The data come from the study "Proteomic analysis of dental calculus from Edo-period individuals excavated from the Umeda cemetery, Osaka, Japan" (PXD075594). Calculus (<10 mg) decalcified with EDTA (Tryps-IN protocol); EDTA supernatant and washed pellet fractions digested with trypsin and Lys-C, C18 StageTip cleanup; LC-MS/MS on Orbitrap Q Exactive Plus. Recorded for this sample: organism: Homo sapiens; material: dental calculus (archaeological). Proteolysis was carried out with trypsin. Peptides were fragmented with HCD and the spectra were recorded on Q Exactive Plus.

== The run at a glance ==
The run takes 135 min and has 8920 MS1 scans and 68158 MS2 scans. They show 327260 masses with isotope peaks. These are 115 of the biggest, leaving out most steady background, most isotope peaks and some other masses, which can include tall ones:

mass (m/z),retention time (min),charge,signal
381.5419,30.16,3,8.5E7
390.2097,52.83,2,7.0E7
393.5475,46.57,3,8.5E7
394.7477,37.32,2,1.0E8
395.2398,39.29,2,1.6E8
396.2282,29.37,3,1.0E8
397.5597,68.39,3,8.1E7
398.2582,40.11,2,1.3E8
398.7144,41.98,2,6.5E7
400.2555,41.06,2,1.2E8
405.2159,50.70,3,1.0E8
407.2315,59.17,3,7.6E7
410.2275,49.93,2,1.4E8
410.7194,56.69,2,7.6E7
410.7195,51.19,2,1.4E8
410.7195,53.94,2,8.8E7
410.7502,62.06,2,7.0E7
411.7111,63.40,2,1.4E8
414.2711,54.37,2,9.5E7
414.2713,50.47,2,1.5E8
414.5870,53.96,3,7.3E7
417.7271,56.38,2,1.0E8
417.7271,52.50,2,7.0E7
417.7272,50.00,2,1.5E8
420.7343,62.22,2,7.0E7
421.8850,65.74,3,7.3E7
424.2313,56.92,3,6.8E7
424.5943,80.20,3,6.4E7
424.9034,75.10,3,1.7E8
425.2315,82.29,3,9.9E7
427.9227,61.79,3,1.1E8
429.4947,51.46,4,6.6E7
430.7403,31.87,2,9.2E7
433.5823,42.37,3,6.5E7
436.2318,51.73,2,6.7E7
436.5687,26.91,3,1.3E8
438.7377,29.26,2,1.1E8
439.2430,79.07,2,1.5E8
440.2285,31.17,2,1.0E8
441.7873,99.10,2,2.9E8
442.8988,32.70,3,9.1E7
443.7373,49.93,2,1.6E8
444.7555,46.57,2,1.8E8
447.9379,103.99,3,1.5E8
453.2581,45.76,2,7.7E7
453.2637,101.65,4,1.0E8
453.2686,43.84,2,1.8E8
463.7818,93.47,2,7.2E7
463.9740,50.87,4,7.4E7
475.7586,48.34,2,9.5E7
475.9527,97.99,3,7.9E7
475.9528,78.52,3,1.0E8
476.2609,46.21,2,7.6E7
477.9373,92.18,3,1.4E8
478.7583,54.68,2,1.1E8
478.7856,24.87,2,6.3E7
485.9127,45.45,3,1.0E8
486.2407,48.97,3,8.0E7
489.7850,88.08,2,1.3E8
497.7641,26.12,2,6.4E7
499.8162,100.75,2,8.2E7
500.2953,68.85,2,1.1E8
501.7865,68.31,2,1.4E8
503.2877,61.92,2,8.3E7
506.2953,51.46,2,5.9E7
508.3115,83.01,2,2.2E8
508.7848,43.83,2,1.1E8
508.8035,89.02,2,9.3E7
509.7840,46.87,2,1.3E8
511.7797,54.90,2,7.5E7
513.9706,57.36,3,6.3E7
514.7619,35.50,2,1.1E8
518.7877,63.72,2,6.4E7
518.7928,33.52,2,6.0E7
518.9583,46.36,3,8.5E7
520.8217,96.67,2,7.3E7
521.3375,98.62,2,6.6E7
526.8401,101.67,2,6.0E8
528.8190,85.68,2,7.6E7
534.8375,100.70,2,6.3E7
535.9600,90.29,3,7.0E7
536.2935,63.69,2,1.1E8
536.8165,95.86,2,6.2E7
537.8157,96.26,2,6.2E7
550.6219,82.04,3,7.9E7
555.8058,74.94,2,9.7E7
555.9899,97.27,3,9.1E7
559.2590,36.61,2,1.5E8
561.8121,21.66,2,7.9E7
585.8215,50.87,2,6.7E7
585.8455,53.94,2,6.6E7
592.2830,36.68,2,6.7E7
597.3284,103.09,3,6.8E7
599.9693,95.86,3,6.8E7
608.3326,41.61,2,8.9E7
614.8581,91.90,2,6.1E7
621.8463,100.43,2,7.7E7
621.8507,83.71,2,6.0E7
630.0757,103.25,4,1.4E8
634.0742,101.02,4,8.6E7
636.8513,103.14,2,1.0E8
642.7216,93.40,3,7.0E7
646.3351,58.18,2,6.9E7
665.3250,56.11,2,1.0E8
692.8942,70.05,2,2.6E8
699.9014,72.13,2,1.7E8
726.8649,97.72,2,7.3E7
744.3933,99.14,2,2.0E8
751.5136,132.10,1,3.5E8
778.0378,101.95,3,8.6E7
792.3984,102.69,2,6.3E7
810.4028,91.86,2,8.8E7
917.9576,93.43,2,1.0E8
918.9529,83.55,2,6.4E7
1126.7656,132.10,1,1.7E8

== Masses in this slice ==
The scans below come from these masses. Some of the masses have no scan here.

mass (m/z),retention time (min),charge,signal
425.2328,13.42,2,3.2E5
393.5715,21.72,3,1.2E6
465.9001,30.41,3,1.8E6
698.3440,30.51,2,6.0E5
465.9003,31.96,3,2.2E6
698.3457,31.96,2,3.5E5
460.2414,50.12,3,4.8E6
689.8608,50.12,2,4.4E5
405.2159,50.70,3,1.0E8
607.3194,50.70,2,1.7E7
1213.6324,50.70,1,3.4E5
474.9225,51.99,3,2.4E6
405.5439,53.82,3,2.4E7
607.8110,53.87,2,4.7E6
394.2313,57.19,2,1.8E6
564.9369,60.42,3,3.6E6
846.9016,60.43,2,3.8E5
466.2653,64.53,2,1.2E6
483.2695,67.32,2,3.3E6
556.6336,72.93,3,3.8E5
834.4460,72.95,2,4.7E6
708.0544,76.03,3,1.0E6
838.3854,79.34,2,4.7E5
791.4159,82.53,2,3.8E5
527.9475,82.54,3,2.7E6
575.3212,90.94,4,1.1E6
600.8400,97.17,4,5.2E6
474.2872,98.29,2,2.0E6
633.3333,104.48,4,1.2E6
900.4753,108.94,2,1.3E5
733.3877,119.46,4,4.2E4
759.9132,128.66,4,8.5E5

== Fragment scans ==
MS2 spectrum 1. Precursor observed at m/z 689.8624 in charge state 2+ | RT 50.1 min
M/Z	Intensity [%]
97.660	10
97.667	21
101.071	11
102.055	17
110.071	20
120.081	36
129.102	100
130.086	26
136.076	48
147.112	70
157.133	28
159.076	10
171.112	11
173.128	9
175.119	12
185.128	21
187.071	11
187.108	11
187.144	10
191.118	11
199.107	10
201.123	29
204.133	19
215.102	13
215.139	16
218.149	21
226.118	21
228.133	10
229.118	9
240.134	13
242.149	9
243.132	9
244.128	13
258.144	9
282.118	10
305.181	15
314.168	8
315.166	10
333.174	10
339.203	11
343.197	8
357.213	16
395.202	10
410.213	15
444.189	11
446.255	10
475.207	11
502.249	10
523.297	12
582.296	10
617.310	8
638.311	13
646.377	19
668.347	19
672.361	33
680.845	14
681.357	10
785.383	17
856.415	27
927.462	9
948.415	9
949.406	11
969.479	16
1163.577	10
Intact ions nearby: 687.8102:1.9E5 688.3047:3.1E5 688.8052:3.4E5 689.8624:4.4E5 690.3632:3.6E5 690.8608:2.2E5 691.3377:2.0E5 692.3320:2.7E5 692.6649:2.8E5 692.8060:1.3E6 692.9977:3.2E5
Explained peaks: 102.055: imm E, 110.071: imm H, 120.081: imm F, 129.102: y1-H2O, 130.086: y1-NH3, 147.112: y1, 199.107: b2-NH3, 201.123: y2-NH3, 218.149: y2, 282.118: SGH internal, 305.181: y3, 395.202: SGHL internal, 410.213: b4, 523.297: b5, 582.296: y11++, 638.311: y6, 785.383: y7, 856.415: y8, 927.462: b9, 1163.577: y11
Potential peptides:
* KSGHLAFGEFSAK - 99%

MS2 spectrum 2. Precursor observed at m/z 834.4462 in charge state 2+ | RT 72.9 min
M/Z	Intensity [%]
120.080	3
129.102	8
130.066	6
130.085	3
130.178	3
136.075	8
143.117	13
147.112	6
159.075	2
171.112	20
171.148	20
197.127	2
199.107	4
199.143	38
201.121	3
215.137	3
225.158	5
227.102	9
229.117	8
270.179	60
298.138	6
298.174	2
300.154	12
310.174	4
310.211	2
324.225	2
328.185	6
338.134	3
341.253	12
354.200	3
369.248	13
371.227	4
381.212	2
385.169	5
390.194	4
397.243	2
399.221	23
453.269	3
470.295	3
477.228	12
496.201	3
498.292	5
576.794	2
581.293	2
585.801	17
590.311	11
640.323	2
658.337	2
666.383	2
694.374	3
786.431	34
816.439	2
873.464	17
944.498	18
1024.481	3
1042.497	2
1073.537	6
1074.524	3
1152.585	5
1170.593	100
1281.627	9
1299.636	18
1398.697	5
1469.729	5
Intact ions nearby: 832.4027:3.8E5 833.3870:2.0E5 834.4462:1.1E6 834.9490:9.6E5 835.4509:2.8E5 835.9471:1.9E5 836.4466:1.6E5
Explained peaks: 129.102: y1-H2O, 130.085: y1-NH3, 143.117: VA-CO internal, 147.112: y1, 159.075: AS internal, 171.112: VA internal, 171.148: a2, 197.127: PV internal, 199.107: EP-CO internal, 199.143: b2, 201.121: LS internal, 227.102: EP internal, 229.117: VE internal, 270.179: b3, 298.138: PEA internal, 300.154: AVE internal, 310.211: PVL internal, 341.253: a4, 369.248: b4, 385.169: PEAS internal, 390.194: y4, 397.243: SPVL internal, 399.221: VAVE internal, 470.295: a5, 477.228: y5, 498.292: b5, 576.794: y12-H2O++, 581.293: PEASPV internal, 585.801: y12++, 590.311: y6, 786.431: y8, 873.464: y9, 944.498: y10, 1073.537: y11, 1152.585: y12-H2O, 1170.593: y12, 1281.627: y13-H2O, 1299.636: y13, 1398.697: y14, 1469.729: y15
Potential peptides:
* VVAVEPEASPVLSGGEK - 99%

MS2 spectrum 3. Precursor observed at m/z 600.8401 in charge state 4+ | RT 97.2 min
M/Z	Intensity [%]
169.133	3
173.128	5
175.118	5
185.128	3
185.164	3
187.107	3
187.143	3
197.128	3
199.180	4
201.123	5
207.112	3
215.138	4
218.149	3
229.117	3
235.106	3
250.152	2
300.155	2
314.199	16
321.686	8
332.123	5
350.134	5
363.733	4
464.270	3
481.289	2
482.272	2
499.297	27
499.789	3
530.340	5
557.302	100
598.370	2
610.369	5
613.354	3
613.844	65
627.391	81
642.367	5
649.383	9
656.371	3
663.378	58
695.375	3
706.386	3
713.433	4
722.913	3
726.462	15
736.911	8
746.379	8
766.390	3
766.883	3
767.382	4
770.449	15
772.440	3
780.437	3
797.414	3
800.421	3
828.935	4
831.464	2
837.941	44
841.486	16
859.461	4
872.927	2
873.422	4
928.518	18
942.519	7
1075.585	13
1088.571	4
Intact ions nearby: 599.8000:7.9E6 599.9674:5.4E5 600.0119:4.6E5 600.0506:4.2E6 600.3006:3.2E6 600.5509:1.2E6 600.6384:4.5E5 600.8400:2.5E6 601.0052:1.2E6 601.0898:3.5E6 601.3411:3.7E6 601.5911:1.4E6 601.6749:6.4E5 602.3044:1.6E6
Explained peaks: -
Potential peptides: not identified

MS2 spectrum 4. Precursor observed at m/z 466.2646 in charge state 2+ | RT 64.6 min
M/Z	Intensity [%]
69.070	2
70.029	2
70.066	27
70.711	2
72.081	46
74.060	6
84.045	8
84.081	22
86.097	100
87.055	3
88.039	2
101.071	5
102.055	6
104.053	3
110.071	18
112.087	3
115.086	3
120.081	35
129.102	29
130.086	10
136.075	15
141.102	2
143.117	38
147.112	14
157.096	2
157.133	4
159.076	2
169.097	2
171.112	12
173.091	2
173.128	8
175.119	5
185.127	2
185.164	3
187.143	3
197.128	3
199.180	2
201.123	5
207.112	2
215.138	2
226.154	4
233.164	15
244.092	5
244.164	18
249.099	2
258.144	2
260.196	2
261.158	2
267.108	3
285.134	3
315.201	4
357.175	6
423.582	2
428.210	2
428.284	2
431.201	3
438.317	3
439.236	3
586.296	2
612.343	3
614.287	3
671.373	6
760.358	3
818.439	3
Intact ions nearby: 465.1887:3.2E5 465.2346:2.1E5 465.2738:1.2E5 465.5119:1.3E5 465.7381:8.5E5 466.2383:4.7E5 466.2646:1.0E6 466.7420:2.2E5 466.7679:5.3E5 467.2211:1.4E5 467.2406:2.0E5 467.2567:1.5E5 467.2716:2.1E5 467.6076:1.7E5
Explained peaks: 70.066: imm P, 84.045: imm E-H2O, 84.081: imm K-NH3, 86.097: imm L/I, 87.055: imm N, 102.055: imm E, 120.081: imm F, 129.102: y1-H2O, 130.086: y1-NH3, 141.102: AP-CO internal, 147.112: y1, 157.133: LA-CO internal, 169.097: AP internal, 185.127: LA internal, 226.154: y2-H2O, 233.164: a2, 244.092: NE internal, 244.164: y2, 261.158: b2, 315.201: y3, 357.175: NEL internal, 428.210: NELA internal, 428.284: y4, 671.373: y6, 818.439: y7
Potential peptides:
* LFNELAPK - 70%
* IFNEIAPK - 30%
Leucine and isoleucine cannot be told apart here.

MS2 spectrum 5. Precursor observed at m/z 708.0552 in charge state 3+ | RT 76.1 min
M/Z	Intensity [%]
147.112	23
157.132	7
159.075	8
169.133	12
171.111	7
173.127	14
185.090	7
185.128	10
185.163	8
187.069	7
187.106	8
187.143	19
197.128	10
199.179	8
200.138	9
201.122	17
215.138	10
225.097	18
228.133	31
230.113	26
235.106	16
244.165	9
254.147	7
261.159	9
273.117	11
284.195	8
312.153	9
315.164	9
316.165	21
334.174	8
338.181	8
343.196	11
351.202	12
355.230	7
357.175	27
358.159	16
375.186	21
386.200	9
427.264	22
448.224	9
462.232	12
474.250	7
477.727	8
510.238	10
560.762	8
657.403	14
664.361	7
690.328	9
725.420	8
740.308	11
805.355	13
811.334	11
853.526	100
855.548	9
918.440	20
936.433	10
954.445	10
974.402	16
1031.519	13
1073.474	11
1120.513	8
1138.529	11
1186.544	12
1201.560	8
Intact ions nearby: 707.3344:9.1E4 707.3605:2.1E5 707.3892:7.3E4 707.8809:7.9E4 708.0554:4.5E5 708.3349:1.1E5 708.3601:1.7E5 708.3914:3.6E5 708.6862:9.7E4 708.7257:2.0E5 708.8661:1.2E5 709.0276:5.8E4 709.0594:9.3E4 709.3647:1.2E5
Explained peaks: 147.112: y1, 225.097: b2, 244.165: y2, 338.181: b3, 427.264: y8++, 477.727: b9++, 657.403: y6, 740.308: b7, 853.526: y8, 936.433: b9-H2O, 954.445: b9, 1138.529: b11-H2O
Potential peptides:
* SHLTEN(+0.98)GLTTTIPVTGRVPK - 80%

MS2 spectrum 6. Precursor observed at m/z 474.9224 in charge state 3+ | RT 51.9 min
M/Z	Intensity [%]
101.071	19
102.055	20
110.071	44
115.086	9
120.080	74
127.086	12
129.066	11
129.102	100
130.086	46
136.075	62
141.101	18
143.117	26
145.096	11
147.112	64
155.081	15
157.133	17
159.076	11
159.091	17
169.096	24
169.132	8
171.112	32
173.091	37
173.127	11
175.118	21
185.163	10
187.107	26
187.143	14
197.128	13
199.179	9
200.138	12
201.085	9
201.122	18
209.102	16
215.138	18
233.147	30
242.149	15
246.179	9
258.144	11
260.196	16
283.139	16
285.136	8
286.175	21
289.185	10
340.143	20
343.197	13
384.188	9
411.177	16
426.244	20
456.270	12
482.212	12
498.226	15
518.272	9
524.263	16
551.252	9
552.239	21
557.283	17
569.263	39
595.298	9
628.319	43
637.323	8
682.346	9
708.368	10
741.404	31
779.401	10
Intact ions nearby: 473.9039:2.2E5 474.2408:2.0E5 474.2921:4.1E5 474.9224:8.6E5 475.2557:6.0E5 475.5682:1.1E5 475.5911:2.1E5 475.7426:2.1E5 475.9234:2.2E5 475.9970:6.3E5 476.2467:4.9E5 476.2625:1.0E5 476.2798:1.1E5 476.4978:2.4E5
Explained peaks: 110.071: imm H, 129.102: y1-H2O, 130.086: y1-NH3, 141.101: a2, 145.096: y3++, 147.112: y1, 169.096: b2, 200.138: y2-H2O, 201.122: y2-NH3, 283.139: b3, 289.185: y3, 340.143: AMH internal, 384.188: b4, 411.177: AMHA internal, 426.244: y4, 498.226: b5, 551.252: b6-H2O, 552.239: b6-NH3, 557.283: y5, 569.263: b6, 628.319: y6, 682.346: b7, 741.404: y7
Potential peptides:
* PANTNALIAMHAAK - 99%

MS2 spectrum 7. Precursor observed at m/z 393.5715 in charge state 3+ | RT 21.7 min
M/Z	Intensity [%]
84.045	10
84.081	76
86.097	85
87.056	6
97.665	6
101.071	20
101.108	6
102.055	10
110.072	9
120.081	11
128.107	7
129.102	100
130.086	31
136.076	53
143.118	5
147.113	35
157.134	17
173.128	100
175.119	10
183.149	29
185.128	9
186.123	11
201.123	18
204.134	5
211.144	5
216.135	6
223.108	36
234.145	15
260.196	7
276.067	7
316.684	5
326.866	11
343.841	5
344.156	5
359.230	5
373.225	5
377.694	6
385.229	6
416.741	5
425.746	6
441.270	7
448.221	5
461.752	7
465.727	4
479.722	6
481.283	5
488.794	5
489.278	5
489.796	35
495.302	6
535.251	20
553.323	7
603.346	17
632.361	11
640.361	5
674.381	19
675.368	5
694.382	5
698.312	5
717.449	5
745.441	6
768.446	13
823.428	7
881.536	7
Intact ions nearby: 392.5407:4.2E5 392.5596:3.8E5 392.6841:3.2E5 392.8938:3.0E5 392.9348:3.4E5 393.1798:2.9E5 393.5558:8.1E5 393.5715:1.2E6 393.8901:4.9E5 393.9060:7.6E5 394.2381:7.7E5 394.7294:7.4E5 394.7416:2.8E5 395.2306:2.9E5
Explained peaks: 84.045: imm Q-NH3, 84.081: imm K-NH3, 86.097: imm L/I, 101.071: imm Q, 101.108: imm K, 110.072: imm H, 129.102: y1-H2O, 130.086: y1-NH3, 147.113: y1, 173.128: a2, 201.123: b2, 216.135: y2-H2O, 234.145: y2, 326.866: y8+++, 416.741: b7++, 441.270: y7++, 481.283: y8-NH3++, 489.796: y8++, 495.302: PIQR internal, 632.361: PIQRH internal, 768.446: y6, 881.536: y7
Potential peptides:
* TVPIQRHLSK - 99%

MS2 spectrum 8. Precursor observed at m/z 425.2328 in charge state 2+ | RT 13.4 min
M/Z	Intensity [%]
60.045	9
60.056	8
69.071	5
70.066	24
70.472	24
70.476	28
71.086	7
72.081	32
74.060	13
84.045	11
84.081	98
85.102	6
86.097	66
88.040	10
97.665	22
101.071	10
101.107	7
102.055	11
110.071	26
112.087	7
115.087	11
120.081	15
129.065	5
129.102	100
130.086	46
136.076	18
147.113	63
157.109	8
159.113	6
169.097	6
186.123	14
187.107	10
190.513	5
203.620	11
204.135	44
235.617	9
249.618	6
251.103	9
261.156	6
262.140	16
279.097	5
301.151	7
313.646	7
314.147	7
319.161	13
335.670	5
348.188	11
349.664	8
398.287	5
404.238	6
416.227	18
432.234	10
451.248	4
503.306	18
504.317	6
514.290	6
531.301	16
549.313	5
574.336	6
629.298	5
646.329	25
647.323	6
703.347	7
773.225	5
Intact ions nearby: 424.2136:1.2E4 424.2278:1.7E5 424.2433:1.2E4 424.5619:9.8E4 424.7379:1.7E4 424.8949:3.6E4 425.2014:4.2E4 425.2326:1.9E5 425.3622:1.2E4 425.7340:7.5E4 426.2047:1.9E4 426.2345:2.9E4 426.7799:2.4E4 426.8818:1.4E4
Explained peaks: 72.081: imm V, 84.045: imm Q-NH3, 84.081: imm K-NH3, 88.040: imm D, 101.071: imm Q, 101.107: imm K, 112.087: imm R-NH3, 120.081: imm F, 129.102: y1-H2O, 130.086: y1-NH3, 147.113: y1, 186.123: y2-H2O, 187.107: y2-NH3, 204.135: y2, 301.151: y3-H2O, 319.161: y3, 404.238: a3, 416.227: precursor-H2O++, 432.234: b3, 503.306: a4, 531.301: b4, 629.298: b5-NH3, 646.329: b5, 703.347: b6
Potential peptides:
* RQFVDGK - 50%

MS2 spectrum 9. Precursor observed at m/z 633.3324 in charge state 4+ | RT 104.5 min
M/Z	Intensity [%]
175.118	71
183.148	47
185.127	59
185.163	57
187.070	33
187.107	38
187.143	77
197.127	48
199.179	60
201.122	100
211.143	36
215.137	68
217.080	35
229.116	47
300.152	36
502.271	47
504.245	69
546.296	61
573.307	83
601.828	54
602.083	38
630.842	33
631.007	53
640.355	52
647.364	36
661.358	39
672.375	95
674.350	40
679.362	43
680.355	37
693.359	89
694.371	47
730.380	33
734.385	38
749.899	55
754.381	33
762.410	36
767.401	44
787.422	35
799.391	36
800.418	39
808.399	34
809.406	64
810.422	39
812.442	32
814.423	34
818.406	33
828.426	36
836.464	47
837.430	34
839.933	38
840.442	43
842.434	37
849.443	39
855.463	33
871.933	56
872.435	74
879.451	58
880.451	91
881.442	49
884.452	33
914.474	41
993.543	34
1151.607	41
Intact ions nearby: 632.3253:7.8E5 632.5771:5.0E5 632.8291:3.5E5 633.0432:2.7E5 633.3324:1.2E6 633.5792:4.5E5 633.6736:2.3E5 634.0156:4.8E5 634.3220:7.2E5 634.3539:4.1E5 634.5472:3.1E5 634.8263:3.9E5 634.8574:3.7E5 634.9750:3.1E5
Explained peaks: 197.127: b2-CH4SO, 504.245: y4, 674.350: y6, 693.359: b12++, 730.380: y13++, 749.899: b13++, 767.401: b6-NH3, 809.406: y15++, 814.423: b14++, 871.933: b15++, 872.435: b15++ 13C, 884.452: y8-H2O
Potential peptides:
* IM(+15.99)RNRPQGTMALLEDIAVPMEK with an M+1 precursor - 55%
* IMRNRPQGTM(+15.99)ALLEDIAVPMEK with an M+1 precursor - 25%
* IMRNRP(+15.99)QGTMALLEDIAVPMEK with an M+1 precursor - 5%
Too few site-determining ions to place the modification firmly.

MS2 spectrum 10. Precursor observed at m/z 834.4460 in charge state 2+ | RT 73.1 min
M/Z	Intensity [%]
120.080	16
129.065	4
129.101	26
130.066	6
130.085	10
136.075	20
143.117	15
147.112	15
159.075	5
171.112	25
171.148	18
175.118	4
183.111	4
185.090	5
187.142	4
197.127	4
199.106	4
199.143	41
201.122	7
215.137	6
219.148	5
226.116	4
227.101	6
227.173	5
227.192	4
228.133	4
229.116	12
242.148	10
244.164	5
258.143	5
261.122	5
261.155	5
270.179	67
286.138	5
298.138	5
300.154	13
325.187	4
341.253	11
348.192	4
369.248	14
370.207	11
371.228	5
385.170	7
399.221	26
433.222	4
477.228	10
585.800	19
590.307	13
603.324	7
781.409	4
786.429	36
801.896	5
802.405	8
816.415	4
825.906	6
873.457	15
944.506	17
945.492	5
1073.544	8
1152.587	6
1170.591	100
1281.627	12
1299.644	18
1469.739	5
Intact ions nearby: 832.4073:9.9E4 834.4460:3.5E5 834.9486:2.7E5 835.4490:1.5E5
Same precursor as scan 2 and at about the same time. Recurring here: scan 2's y8, y9, y10, y11, y12, y12++, y13 and y15.
Explained peaks: 129.101: y1-H2O, 130.085: y1-NH3, 143.117: VA-CO internal, 147.112: y1, 159.075: AS internal, 171.112: VA internal, 171.148: a2, 183.111: LS-H2O internal, 185.090: SP internal, 197.127: PV internal, 199.106: EP-CO internal, 199.143: b2, 201.122: LS internal, 227.101: EP internal, 229.116: VE internal, 258.143: y2-H2O, 270.179: b3, 298.138: PEA internal, 300.154: AVE internal, 341.253: a4, 369.248: b4, 385.170: PEAS internal, 399.221: VAVE internal, 477.228: y5, 585.800: y12++, 590.307: y6, 786.429: y8, 873.457: y9, 944.506: y10, 1073.544: y11, 1152.587: y12-H2O, 1170.591: y12, 1281.627: y13-H2O, 1299.644: y13, 1469.739: y15
Potential peptides:
* VVAVEPEASPVLSGGEK - 99%

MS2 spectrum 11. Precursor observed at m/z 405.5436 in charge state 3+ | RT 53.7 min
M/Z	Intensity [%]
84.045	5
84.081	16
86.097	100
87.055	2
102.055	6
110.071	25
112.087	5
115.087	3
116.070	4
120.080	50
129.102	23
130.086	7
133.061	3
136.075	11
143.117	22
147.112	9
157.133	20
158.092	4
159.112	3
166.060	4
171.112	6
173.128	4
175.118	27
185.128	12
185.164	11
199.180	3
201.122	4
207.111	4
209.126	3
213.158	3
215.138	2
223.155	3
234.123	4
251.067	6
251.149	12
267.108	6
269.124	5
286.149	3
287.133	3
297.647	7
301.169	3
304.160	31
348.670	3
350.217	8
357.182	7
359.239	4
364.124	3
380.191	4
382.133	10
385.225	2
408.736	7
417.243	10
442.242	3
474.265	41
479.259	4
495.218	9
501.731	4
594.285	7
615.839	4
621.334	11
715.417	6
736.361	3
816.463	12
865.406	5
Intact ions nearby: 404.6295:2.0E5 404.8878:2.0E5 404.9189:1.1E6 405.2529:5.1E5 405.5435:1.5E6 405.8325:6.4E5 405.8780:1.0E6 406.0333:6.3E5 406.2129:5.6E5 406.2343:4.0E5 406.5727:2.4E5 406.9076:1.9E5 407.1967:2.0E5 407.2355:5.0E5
Explained peaks: 84.045: imm E-H2O, 86.097: imm L/I, 102.055: imm E, 110.071: imm H, 112.087: imm R-NH3, 120.080: imm F, 143.117: GI-CO internal, 158.092: y1-NH3, 171.112: GI internal, 175.118: y1, 185.164: a2, 209.126: y3++, 213.158: b2, 223.155: LH-CO internal, 251.149: LH internal, 267.108: HE internal, 286.149: y2-H2O, 287.133: y2-NH3, 297.647: b5++, 304.160: y2, 350.217: b3, 364.124: HEN(+0.98)-H2O internal, 380.191: LHE internal, 382.133: HEN(+0.98) internal, 417.243: y3, 474.265: y4, 479.259: b4, 495.218: LHEN(+0.98) internal, 501.731: y8++, 594.285: b5, 621.334: y5, 736.361: y6, 865.406: y7
Potential peptides:
* VLHEN(+0.98)FGIER - 99%

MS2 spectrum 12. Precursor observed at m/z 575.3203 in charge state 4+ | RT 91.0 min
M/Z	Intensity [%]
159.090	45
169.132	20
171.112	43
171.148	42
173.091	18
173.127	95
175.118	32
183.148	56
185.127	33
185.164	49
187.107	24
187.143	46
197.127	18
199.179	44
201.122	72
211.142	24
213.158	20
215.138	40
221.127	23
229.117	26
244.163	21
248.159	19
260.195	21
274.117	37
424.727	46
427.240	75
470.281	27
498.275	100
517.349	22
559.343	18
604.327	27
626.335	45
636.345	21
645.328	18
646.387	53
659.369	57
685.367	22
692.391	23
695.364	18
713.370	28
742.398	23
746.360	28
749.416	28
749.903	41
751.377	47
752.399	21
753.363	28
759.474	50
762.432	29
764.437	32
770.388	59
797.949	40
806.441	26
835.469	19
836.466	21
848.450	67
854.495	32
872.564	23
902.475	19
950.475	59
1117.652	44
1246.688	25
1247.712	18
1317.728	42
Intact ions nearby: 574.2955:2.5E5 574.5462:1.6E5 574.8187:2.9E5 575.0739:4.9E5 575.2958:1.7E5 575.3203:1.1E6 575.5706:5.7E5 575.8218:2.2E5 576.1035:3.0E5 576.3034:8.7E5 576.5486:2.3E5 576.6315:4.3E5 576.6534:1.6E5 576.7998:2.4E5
Explained peaks: 427.240: b4, 470.281: a5, 498.275: b5, 517.349: y4, 626.335: b6, 646.387: y5, 659.369: y12++, 685.367: a7, 695.364: b7-H2O, 713.370: b7, 753.363: b8-NH3, 759.474: y6, 764.437: y14++, 770.388: b8, 836.466: y16++, 872.564: y7, 1117.652: y10, 1246.688: y11, 1317.728: y12
Potential peptides:
* RAQAAQSGPIAESSALLELTRK with an M+1 precursor - 99%

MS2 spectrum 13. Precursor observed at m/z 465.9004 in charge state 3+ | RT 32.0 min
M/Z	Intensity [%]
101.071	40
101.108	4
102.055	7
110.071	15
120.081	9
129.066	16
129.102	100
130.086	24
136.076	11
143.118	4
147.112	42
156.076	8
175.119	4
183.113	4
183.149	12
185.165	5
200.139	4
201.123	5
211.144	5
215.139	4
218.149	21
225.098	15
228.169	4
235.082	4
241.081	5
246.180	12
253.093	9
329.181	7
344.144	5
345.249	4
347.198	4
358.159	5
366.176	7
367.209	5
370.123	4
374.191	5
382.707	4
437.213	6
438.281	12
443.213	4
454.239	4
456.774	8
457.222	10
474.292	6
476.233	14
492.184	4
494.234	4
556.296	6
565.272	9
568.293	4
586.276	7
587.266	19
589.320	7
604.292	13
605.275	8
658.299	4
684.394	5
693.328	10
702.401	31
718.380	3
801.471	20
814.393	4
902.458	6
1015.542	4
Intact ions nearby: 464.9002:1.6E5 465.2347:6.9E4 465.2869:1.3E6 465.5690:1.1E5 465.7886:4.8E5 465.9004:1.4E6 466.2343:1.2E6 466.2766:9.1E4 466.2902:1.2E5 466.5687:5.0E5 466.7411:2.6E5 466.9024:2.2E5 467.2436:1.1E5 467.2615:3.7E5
Explained peaks: 101.071: a2, 101.108: imm K, 102.055: imm E, 110.071: imm H, 129.066: b2, 129.102: y1-H2O, 130.086: y1-NH3, 147.112: y1, 200.139: y2-H2O, 201.123: y2-NH3, 218.149: y2, 225.098: DH-CO internal, 253.093: DH internal, 329.181: y3-H2O, 366.176: DHL internal, 437.213: ADHL internal, 476.233: y4, 494.234: b5, 565.272: b6, 568.293: y10-NH3++, 586.276: y5-H2O, 587.266: y5-NH3, 604.292: y5, 693.328: b7, 814.393: y7-NH3, 902.458: y8, 1015.542: y9
Potential peptides:
* GADHLAQVQEEAK - 99%

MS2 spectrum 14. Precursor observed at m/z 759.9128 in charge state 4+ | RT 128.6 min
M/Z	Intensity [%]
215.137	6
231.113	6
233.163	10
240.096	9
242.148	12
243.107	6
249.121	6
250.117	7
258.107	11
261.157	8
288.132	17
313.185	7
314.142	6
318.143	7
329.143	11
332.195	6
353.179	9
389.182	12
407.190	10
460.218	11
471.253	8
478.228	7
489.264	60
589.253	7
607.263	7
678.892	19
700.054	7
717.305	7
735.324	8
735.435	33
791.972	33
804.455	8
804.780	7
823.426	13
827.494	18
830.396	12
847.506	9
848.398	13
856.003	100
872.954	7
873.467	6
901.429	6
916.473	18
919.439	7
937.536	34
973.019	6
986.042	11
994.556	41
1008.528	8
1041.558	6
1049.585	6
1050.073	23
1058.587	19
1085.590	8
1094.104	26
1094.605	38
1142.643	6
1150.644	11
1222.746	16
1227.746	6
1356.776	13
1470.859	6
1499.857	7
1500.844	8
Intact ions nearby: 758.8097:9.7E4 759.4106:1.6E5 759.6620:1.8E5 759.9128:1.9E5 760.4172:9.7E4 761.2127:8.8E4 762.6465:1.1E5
Explained peaks: 231.113: FT-H2O internal, 240.096: EQ-H2O internal, 242.148: QL internal, 243.107: QN internal, 249.121: FT internal, 258.107: EQ internal, 288.132: b3-H2O, 313.185: QLA internal, 314.142: AQN internal, 329.143: AEQ internal, 389.182: b4-H2O, 407.190: b4, 460.218: b5-H2O, 471.253: y5-H2O, 478.228: b5, 489.264: y5, 589.253: b6-H2O, 607.263: b6, 678.892: y12++, 735.324: b7, 735.435: y13++, 791.972: y14++, 827.494: y15++, 830.396: b8-H2O, 856.003: y16++, 901.429: b9-H2O, 919.439: b9, 937.536: y17++, 986.042: y18-NH3++, 994.556: y18++, 1049.585: y19-H2O++, 1050.073: y19-NH3++, 1058.587: y19++, 1085.590: y20-NH3++, 1094.104: y20++, 1094.605: y20++ 13C, 1150.644: y21++, 1356.776: y12
Potential peptides:
* ASFTAEQLAQNYGALIEEVLRLKPSSAK with an M+2 precursor - 99%

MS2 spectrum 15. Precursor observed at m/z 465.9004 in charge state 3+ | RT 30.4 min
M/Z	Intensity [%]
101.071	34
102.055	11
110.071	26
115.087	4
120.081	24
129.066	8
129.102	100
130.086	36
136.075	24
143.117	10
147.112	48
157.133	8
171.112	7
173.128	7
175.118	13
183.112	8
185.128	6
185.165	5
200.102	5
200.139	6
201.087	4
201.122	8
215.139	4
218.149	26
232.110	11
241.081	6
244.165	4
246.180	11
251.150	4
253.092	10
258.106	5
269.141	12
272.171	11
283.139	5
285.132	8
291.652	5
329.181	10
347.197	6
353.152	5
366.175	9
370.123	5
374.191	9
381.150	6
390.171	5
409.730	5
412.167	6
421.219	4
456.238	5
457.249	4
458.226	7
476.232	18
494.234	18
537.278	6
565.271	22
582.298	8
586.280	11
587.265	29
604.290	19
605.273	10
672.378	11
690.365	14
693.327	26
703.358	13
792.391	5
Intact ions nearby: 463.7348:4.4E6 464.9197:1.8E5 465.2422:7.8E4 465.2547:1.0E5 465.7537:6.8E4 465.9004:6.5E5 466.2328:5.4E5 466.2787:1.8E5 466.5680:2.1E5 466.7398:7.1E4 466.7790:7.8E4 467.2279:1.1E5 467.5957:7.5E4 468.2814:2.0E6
Same precursor as scan 13, but 2 min earlier. Shared peaks include scan 13's b2, b5, b6, b7, y1, y2, y4 and y5.
Explained peaks: 101.071: a2, 102.055: imm E, 110.071: imm H, 129.066: b2, 129.102: y1-H2O, 130.086: y1-NH3, 147.112: y1, 157.133: LA-CO internal, 185.128: LA internal, 200.102: AQ internal, 200.139: y2-H2O, 201.087: EA internal, 201.122: y2-NH3, 218.149: y2, 251.150: HL internal, 253.092: DH internal, 258.106: QE internal, 283.139: b6++, 329.181: y3-H2O, 353.152: a4, 366.175: DHL internal, 381.150: b4, 458.226: y4-H2O, 476.232: y4, 494.234: b5, 537.278: a6, 565.271: b6, 586.280: y5-H2O, 587.265: y5-NH3, 604.290: y5, 693.327: b7, 703.358: y6, 792.391: b8
Potential peptides:
* GADHLAQVQEEAK - 99%

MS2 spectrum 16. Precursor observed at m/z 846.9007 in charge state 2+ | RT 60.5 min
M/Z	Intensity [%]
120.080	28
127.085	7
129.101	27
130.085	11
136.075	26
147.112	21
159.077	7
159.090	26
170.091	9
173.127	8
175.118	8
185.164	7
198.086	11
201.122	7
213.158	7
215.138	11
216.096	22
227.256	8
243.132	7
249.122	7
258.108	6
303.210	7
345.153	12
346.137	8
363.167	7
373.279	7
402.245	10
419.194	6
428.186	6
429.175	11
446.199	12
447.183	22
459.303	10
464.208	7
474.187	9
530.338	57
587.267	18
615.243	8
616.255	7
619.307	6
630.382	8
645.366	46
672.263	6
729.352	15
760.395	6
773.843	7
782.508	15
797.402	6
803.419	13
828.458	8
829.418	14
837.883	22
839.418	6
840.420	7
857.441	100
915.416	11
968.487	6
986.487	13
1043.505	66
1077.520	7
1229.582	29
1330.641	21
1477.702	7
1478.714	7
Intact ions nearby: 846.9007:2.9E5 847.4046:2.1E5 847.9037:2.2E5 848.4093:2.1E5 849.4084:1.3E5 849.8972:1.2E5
Explained peaks: 120.080: imm F, 129.101: y1-H2O, 130.085: y1-NH3, 147.112: y1, 159.090: imm W, 198.086: b2-H2O, 216.096: b2, 249.122: FT internal, 303.210: y2, 345.153: b3-H2O, 346.137: b3-NH3, 363.167: b3, 446.199: b4-H2O, 447.183: b4-NH3, 459.303: y4, 464.208: b4, 530.338: y5, 645.366: y6, 760.395: y7, 773.843: b14++, 837.883: precursor-H2O++, 839.418: y8-H2O, 840.420: y8-NH3, 857.441: y8, 968.487: y9-H2O, 986.487: y9, 1043.505: y10, 1229.582: y11, 1330.641: y12, 1477.702: y13, 1478.714: y13 13C
Potential peptides:
* QSFTWGEPDDAGVRK - 99%

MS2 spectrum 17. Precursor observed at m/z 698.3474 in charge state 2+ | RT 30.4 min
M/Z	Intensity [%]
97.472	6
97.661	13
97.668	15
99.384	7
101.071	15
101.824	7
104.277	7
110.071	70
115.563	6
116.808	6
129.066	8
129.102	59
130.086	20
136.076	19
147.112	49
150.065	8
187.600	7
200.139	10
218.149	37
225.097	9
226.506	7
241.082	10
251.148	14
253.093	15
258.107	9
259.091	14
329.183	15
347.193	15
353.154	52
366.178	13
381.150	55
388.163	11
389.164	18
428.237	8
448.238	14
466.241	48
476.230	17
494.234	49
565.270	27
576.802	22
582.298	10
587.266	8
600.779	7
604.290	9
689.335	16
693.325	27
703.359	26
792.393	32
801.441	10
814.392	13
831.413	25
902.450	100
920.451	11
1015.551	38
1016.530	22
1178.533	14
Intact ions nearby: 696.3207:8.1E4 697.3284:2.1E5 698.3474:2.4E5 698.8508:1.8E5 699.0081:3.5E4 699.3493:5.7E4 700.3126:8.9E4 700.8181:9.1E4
Same neutral mass as scan 13, at another charge, but 2 min earlier. Shared peaks include that scan's b6, b7, y1, y2, y4, y5, y8 and y9.
Explained peaks: 101.071: a2, 110.071: imm H, 129.066: b2, 129.102: y1-H2O, 130.086: y1-NH3, 147.112: y1, 200.139: y2-H2O, 218.149: y2, 225.097: DH-CO internal, 241.082: EE-H2O internal, 251.148: HL internal, 253.093: DH internal, 258.107: QE internal, 259.091: EE internal, 329.183: y3-H2O, 347.193: y3, 353.154: a4, 366.178: DHL internal, 381.150: b4, 466.241: a5, 476.230: y4, 494.234: b5, 565.270: b6, 576.802: y10++, 587.266: y5-NH3, 604.290: y5, 689.335: precursor-H2O++, 693.325: b7, 703.359: y6, 792.393: b8, 814.392: y7-NH3, 831.413: y7, 902.450: y8, 920.451: b9, 1015.551: y9, 1178.533: b11
Potential peptides:
* GADHLAQVQEEAK - 99%

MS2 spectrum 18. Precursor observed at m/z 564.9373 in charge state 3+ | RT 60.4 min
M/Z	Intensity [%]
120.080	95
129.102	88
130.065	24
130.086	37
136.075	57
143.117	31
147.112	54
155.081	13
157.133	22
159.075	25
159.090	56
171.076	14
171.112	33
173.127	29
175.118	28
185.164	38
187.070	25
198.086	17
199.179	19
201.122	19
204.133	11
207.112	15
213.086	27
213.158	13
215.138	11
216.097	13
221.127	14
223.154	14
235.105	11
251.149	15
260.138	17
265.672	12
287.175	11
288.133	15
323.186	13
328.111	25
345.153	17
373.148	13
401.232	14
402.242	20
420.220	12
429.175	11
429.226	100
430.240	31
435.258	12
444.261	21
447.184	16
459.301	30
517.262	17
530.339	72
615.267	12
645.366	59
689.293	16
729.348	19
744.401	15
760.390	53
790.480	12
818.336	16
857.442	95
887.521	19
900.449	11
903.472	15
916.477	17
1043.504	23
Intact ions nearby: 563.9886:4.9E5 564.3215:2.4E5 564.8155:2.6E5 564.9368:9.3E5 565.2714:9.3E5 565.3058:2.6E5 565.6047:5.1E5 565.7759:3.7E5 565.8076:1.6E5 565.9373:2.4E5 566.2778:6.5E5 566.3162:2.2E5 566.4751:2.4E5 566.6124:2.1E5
The same neutral mass as scan 16, at another charge and at about the same time. Recurring here: that scan's b2, y1, y4, y5, y6, y7, y8 and y10.
Explained peaks: 120.080: imm F, 129.102: y1-H2O, 130.086: y1-NH3, 147.112: y1, 159.075: GE-CO internal, 159.090: imm W, 187.070: GE internal, 198.086: b2-H2O, 207.112: SF-CO internal, 213.086: PD internal, 216.097: b2, 235.105: SF internal, 260.138: TW-CO internal, 265.672: y5++, 288.133: TW internal, 323.186: y6++, 328.111: PDD internal, 345.153: b3-H2O, 373.148: WGE internal, 420.220: y8-H2O++, 429.226: y8++, 447.184: b4-NH3, 459.301: y4, 530.339: y5, 645.366: y6, 760.390: y7, 818.336: b7-H2O, 857.442: y8, 1043.504: y10
Potential peptides:
* QSFTWGEPDDAGVRK - 99%

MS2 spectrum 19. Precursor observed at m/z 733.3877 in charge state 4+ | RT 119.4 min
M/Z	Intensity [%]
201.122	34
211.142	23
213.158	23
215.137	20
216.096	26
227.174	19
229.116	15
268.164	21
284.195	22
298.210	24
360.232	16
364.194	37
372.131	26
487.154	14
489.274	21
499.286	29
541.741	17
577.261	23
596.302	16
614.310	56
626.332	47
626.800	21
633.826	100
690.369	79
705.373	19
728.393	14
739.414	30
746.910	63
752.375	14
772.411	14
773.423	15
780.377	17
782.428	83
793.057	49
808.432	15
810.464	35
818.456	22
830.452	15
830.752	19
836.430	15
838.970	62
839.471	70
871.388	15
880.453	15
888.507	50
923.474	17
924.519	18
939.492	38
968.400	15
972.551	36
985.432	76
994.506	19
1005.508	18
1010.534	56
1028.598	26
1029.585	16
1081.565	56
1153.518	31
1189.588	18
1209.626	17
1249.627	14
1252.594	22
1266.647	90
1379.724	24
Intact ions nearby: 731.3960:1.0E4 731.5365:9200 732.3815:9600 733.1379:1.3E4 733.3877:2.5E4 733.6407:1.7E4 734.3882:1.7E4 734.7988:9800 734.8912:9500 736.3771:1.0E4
Explained peaks: 213.158: VL internal, 216.096: SQ internal, 227.174: LI internal, 268.164: PAV internal, 284.195: AVL internal, 298.210: LAL internal, 360.232: y3, 372.131: PC(+57.02)N internal, 487.154: DPC(+57.02)N internal, 489.274: y4, 499.286: b5, 596.302: b6-H2O, 614.310: b6, 626.332: y5, 633.826: y12++, 690.369: y13++, 728.393: precursor-H2O++++, 739.414: y6, 746.910: y14++, 772.411: y22+++, 773.423: y15-H2O++, 782.428: y15++, 810.464: y7, 830.452: y16-NH3++, 838.970: y16++, 839.471: y16++ 13C, 871.388: b8, 888.507: y17++, 939.492: y8, 968.400: b9-NH3, 972.551: y19++, 985.432: b9, 1010.534: y9, 1029.585: y20++, 1081.565: y10, 1153.518: b11, 1209.626: y11, 1249.627: y12-NH3, 1252.594: b12, 1266.647: y12, 1379.724: y13
Potential peptides:
* LASQVDPC(+57.02)NPAVLALIGQAAEALHERGK with an M+2 precursor - 99%

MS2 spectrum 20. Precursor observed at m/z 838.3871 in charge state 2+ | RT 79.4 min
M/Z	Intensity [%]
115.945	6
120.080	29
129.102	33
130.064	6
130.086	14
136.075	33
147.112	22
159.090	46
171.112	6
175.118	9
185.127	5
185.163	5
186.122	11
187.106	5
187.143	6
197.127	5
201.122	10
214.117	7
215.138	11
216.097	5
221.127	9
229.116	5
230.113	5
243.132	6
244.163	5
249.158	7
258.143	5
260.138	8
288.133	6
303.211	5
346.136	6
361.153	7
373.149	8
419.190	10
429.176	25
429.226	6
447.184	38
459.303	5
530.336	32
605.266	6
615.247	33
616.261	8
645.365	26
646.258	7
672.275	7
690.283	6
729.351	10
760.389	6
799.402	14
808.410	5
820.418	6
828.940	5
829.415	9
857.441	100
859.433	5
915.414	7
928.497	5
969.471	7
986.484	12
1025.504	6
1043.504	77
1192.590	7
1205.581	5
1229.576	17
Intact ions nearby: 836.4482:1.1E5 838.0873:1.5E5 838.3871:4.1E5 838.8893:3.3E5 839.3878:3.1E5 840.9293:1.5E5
Against scan 16, the neutral mass is about 17.03 Da lighter. Recurring here: scan 16's y4, y5, y6, y7, y8, y9, y10 and y11. Shifted by that mass: that scan's b3 to 346.136, b4 to 447.184.
Explained peaks: 120.080: imm F, 129.102: y1-H2O, 130.086: y1-NH3, 147.112: y1, 159.090: imm W, 260.138: TW-CO internal, 288.133: TW internal, 303.211: y2, 346.136: b3, 373.149: WGE internal, 419.190: a4, 429.176: b4-H2O, 429.226: y8++, 447.184: b4, 459.303: y4, 530.336: y5, 615.247: b5-H2O, 645.365: y6, 672.275: b6-H2O, 690.283: b6, 760.389: y7, 857.441: y8, 986.484: y9, 1043.504: y10, 1229.576: y11
Potential peptides:
* (-17.03)-QSFTWGEPDDAGVRK - 99%

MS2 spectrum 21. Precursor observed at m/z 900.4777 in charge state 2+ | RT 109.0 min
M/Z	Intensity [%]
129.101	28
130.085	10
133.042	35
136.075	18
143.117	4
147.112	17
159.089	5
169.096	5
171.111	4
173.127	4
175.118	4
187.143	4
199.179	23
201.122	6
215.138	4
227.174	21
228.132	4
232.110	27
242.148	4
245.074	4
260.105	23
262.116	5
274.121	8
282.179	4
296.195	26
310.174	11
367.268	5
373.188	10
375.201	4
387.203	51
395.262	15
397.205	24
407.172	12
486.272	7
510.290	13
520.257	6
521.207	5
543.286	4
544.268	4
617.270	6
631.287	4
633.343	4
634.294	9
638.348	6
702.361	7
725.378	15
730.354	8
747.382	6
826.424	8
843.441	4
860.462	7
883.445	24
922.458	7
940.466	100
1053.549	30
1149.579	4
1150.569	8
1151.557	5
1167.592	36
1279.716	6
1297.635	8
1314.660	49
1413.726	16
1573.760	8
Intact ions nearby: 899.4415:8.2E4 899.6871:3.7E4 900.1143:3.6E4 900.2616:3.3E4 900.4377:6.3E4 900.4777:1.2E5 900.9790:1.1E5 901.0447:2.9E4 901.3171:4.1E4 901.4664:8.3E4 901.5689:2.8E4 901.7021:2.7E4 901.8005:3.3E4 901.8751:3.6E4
Explained peaks: 129.101: y1-H2O, 130.085: y1-NH3, 133.042: imm C(cam), 136.075: imm Y, 143.117: LG-CO internal, 147.112: y1, 171.111: LG internal, 173.127: LS-CO internal, 199.179: a2, 201.122: LS internal, 227.174: b2, 228.132: NL internal, 232.110: C(+57.02)V-CO internal, 242.148: QL internal, 260.105: C(+57.02)V internal, 262.116: FN internal, 274.121: LC(+57.02) internal, 310.174: y2, 373.188: LC(+57.02)V internal, 375.201: FNL internal, 387.203: b3, 397.205: y3, 407.172: C(+57.02)VF internal, 486.272: b4, 510.290: y4, 520.257: LC(+57.02)VF internal, 633.343: b5, 638.348: y5, 725.378: y6, 730.354: b6-NH3, 747.382: b6, 826.424: y7, 843.441: b7-NH3, 860.462: b7, 883.445: y8, 922.458: y9-H2O, 940.466: y9, 1053.549: y10, 1149.579: y11-H2O, 1150.569: y11-NH3, 1167.592: y11, 1297.635: y12-NH3, 1314.660: y12, 1413.726: y13, 1573.760: y14
Potential peptides:
* LLC(+57.02)VFNLGGTSQLSYK - 90%

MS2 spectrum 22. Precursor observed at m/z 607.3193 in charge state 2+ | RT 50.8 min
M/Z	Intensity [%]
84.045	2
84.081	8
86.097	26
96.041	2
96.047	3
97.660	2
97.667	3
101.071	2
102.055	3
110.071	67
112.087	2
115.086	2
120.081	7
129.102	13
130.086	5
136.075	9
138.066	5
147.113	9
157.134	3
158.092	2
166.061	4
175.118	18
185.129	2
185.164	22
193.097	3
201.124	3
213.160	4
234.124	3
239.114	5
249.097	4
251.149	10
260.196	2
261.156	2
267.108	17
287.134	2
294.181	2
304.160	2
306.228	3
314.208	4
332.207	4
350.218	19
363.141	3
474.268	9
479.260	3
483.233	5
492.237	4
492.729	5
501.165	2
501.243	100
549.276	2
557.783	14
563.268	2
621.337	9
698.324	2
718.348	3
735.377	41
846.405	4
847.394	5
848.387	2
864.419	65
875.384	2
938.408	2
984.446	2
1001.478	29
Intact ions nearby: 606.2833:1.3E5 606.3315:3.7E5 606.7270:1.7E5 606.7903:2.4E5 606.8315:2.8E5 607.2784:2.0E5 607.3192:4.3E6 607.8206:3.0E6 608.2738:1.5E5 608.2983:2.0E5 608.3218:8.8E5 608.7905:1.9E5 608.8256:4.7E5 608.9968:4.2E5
Compared with scan 11, the neutral mass is about 0.98 Da lighter. Shared peaks include scan 11's b2, b3, b4, y1, y2, y4 and y5. Moved by the same mass, divided by the ion's charge: scan 11's y6 to 735.377, y7 to 864.419, y8++ to 501.243.
Explained peaks: 84.045: imm E-H2O, 86.097: imm L/I, 102.055: imm E, 110.071: imm H, 112.087: imm R-NH3, 120.081: imm F, 158.092: y1-NH3, 175.118: y1, 185.164: a2, 213.160: b2, 239.114: HE-CO internal, 249.097: HE-H2O internal, 251.149: LH internal, 267.108: HE internal, 287.134: y2-NH3, 304.160: y2, 332.207: b3-H2O, 350.218: b3, 474.268: y4, 479.260: b4, 492.237: y8-H2O++, 492.729: y8-NH3++, 501.243: y8++, 549.276: y9-NH3++, 557.783: y9++, 621.337: y5, 718.348: y6-NH3, 735.377: y6, 846.405: y7-H2O, 847.394: y7-NH3, 864.419: y7, 984.446: y8-NH3, 1001.478: y8
Potential peptides:
* VLHENFGIER - 99%

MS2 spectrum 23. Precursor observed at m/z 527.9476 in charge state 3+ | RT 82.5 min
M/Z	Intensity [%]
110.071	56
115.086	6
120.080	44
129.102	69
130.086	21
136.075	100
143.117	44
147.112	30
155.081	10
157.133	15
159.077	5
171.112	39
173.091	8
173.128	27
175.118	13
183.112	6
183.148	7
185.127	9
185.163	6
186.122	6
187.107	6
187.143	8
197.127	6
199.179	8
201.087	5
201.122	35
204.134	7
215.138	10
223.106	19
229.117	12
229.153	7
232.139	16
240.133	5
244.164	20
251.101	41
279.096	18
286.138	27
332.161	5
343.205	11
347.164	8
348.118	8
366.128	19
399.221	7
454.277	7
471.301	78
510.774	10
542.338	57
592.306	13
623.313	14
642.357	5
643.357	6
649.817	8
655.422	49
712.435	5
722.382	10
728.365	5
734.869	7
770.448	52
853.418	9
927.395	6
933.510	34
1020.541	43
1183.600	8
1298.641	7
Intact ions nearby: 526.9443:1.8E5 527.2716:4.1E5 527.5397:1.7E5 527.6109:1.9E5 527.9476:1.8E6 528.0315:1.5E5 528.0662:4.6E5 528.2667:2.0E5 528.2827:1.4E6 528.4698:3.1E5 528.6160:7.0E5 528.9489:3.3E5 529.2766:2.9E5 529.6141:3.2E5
Explained peaks: 129.102: y1-H2O, 130.086: y1-NH3, 136.075: imm Y, 143.117: a2, 147.112: y1, 157.133: LA-CO internal, 171.112: b2, 185.127: LA internal, 201.122: y2-NH3, 223.106: YS-CO internal, 229.117: LD internal, 251.101: YS internal, 279.096: DY internal, 286.138: GLD internal, 348.118: DYS-H2O internal, 366.128: DYS internal, 399.221: b4, 454.277: y4-NH3, 471.301: y4, 510.774: y9++, 542.338: y5, 592.306: y10++, 649.817: y11++, 655.422: y6, 734.869: y13++, 770.448: y7, 933.510: y8, 1020.541: y9, 1183.600: y10, 1298.641: y11
Potential peptides:
* LGLDYSYDLAPRAK - 99%

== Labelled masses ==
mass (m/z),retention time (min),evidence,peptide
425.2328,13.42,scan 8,RQFVDGK (only a guess)
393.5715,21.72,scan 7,TVPIQRHLSK
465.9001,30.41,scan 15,GADHLAQVQEEAK
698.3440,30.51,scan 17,GADHLAQVQEEAK
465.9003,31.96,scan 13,GADHLAQVQEEAK
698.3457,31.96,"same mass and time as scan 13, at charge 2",GADHLAQVQEEAK
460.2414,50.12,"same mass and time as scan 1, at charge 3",KSGHLAFGEFSAK
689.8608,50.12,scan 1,KSGHLAFGEFSAK
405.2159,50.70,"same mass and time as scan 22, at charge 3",VLHENFGIER
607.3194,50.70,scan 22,VLHENFGIER
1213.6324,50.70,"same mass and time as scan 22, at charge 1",VLHENFGIER
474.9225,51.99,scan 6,PANTNALIAMHAAK
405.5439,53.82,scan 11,VLHEN(+0.98)FGIER
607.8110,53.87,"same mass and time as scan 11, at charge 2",VLHEN(+0.98)FGIER
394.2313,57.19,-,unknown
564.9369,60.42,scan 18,QSFTWGEPDDAGVRK
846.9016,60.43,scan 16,QSFTWGEPDDAGVRK
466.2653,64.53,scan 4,LFNELAPK (I or L uncertain)
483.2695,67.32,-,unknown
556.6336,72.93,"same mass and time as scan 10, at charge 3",VVAVEPEASPVLSGGEK
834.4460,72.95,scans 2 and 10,VVAVEPEASPVLSGGEK
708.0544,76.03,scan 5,SHLTEN(+0.98)GLTTTIPVTGRVPK (uncertain)
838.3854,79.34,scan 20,(-17.03)-QSFTWGEPDDAGVRK
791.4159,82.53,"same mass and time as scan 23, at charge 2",LGLDYSYDLAPRAK
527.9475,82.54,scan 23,LGLDYSYDLAPRAK
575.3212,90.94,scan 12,RAQAAQSGPIAESSALLELTRK with an M+1 precursor
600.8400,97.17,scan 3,unknown
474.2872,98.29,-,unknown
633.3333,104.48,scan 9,IM(+15.99)RNRPQGTMALLEDIAVPMEK with an M+1 precursor (site uncertain)
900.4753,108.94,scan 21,LLC(+57.02)VFNLGGTSQLSYK
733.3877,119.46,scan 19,LASQVDPC(+57.02)NPAVLALIGQAAEALHERGK with an M+2 precursor
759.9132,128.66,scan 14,ASFTAEQLAQNYGALIEEVLRLKPSSAK with an M+2 precursor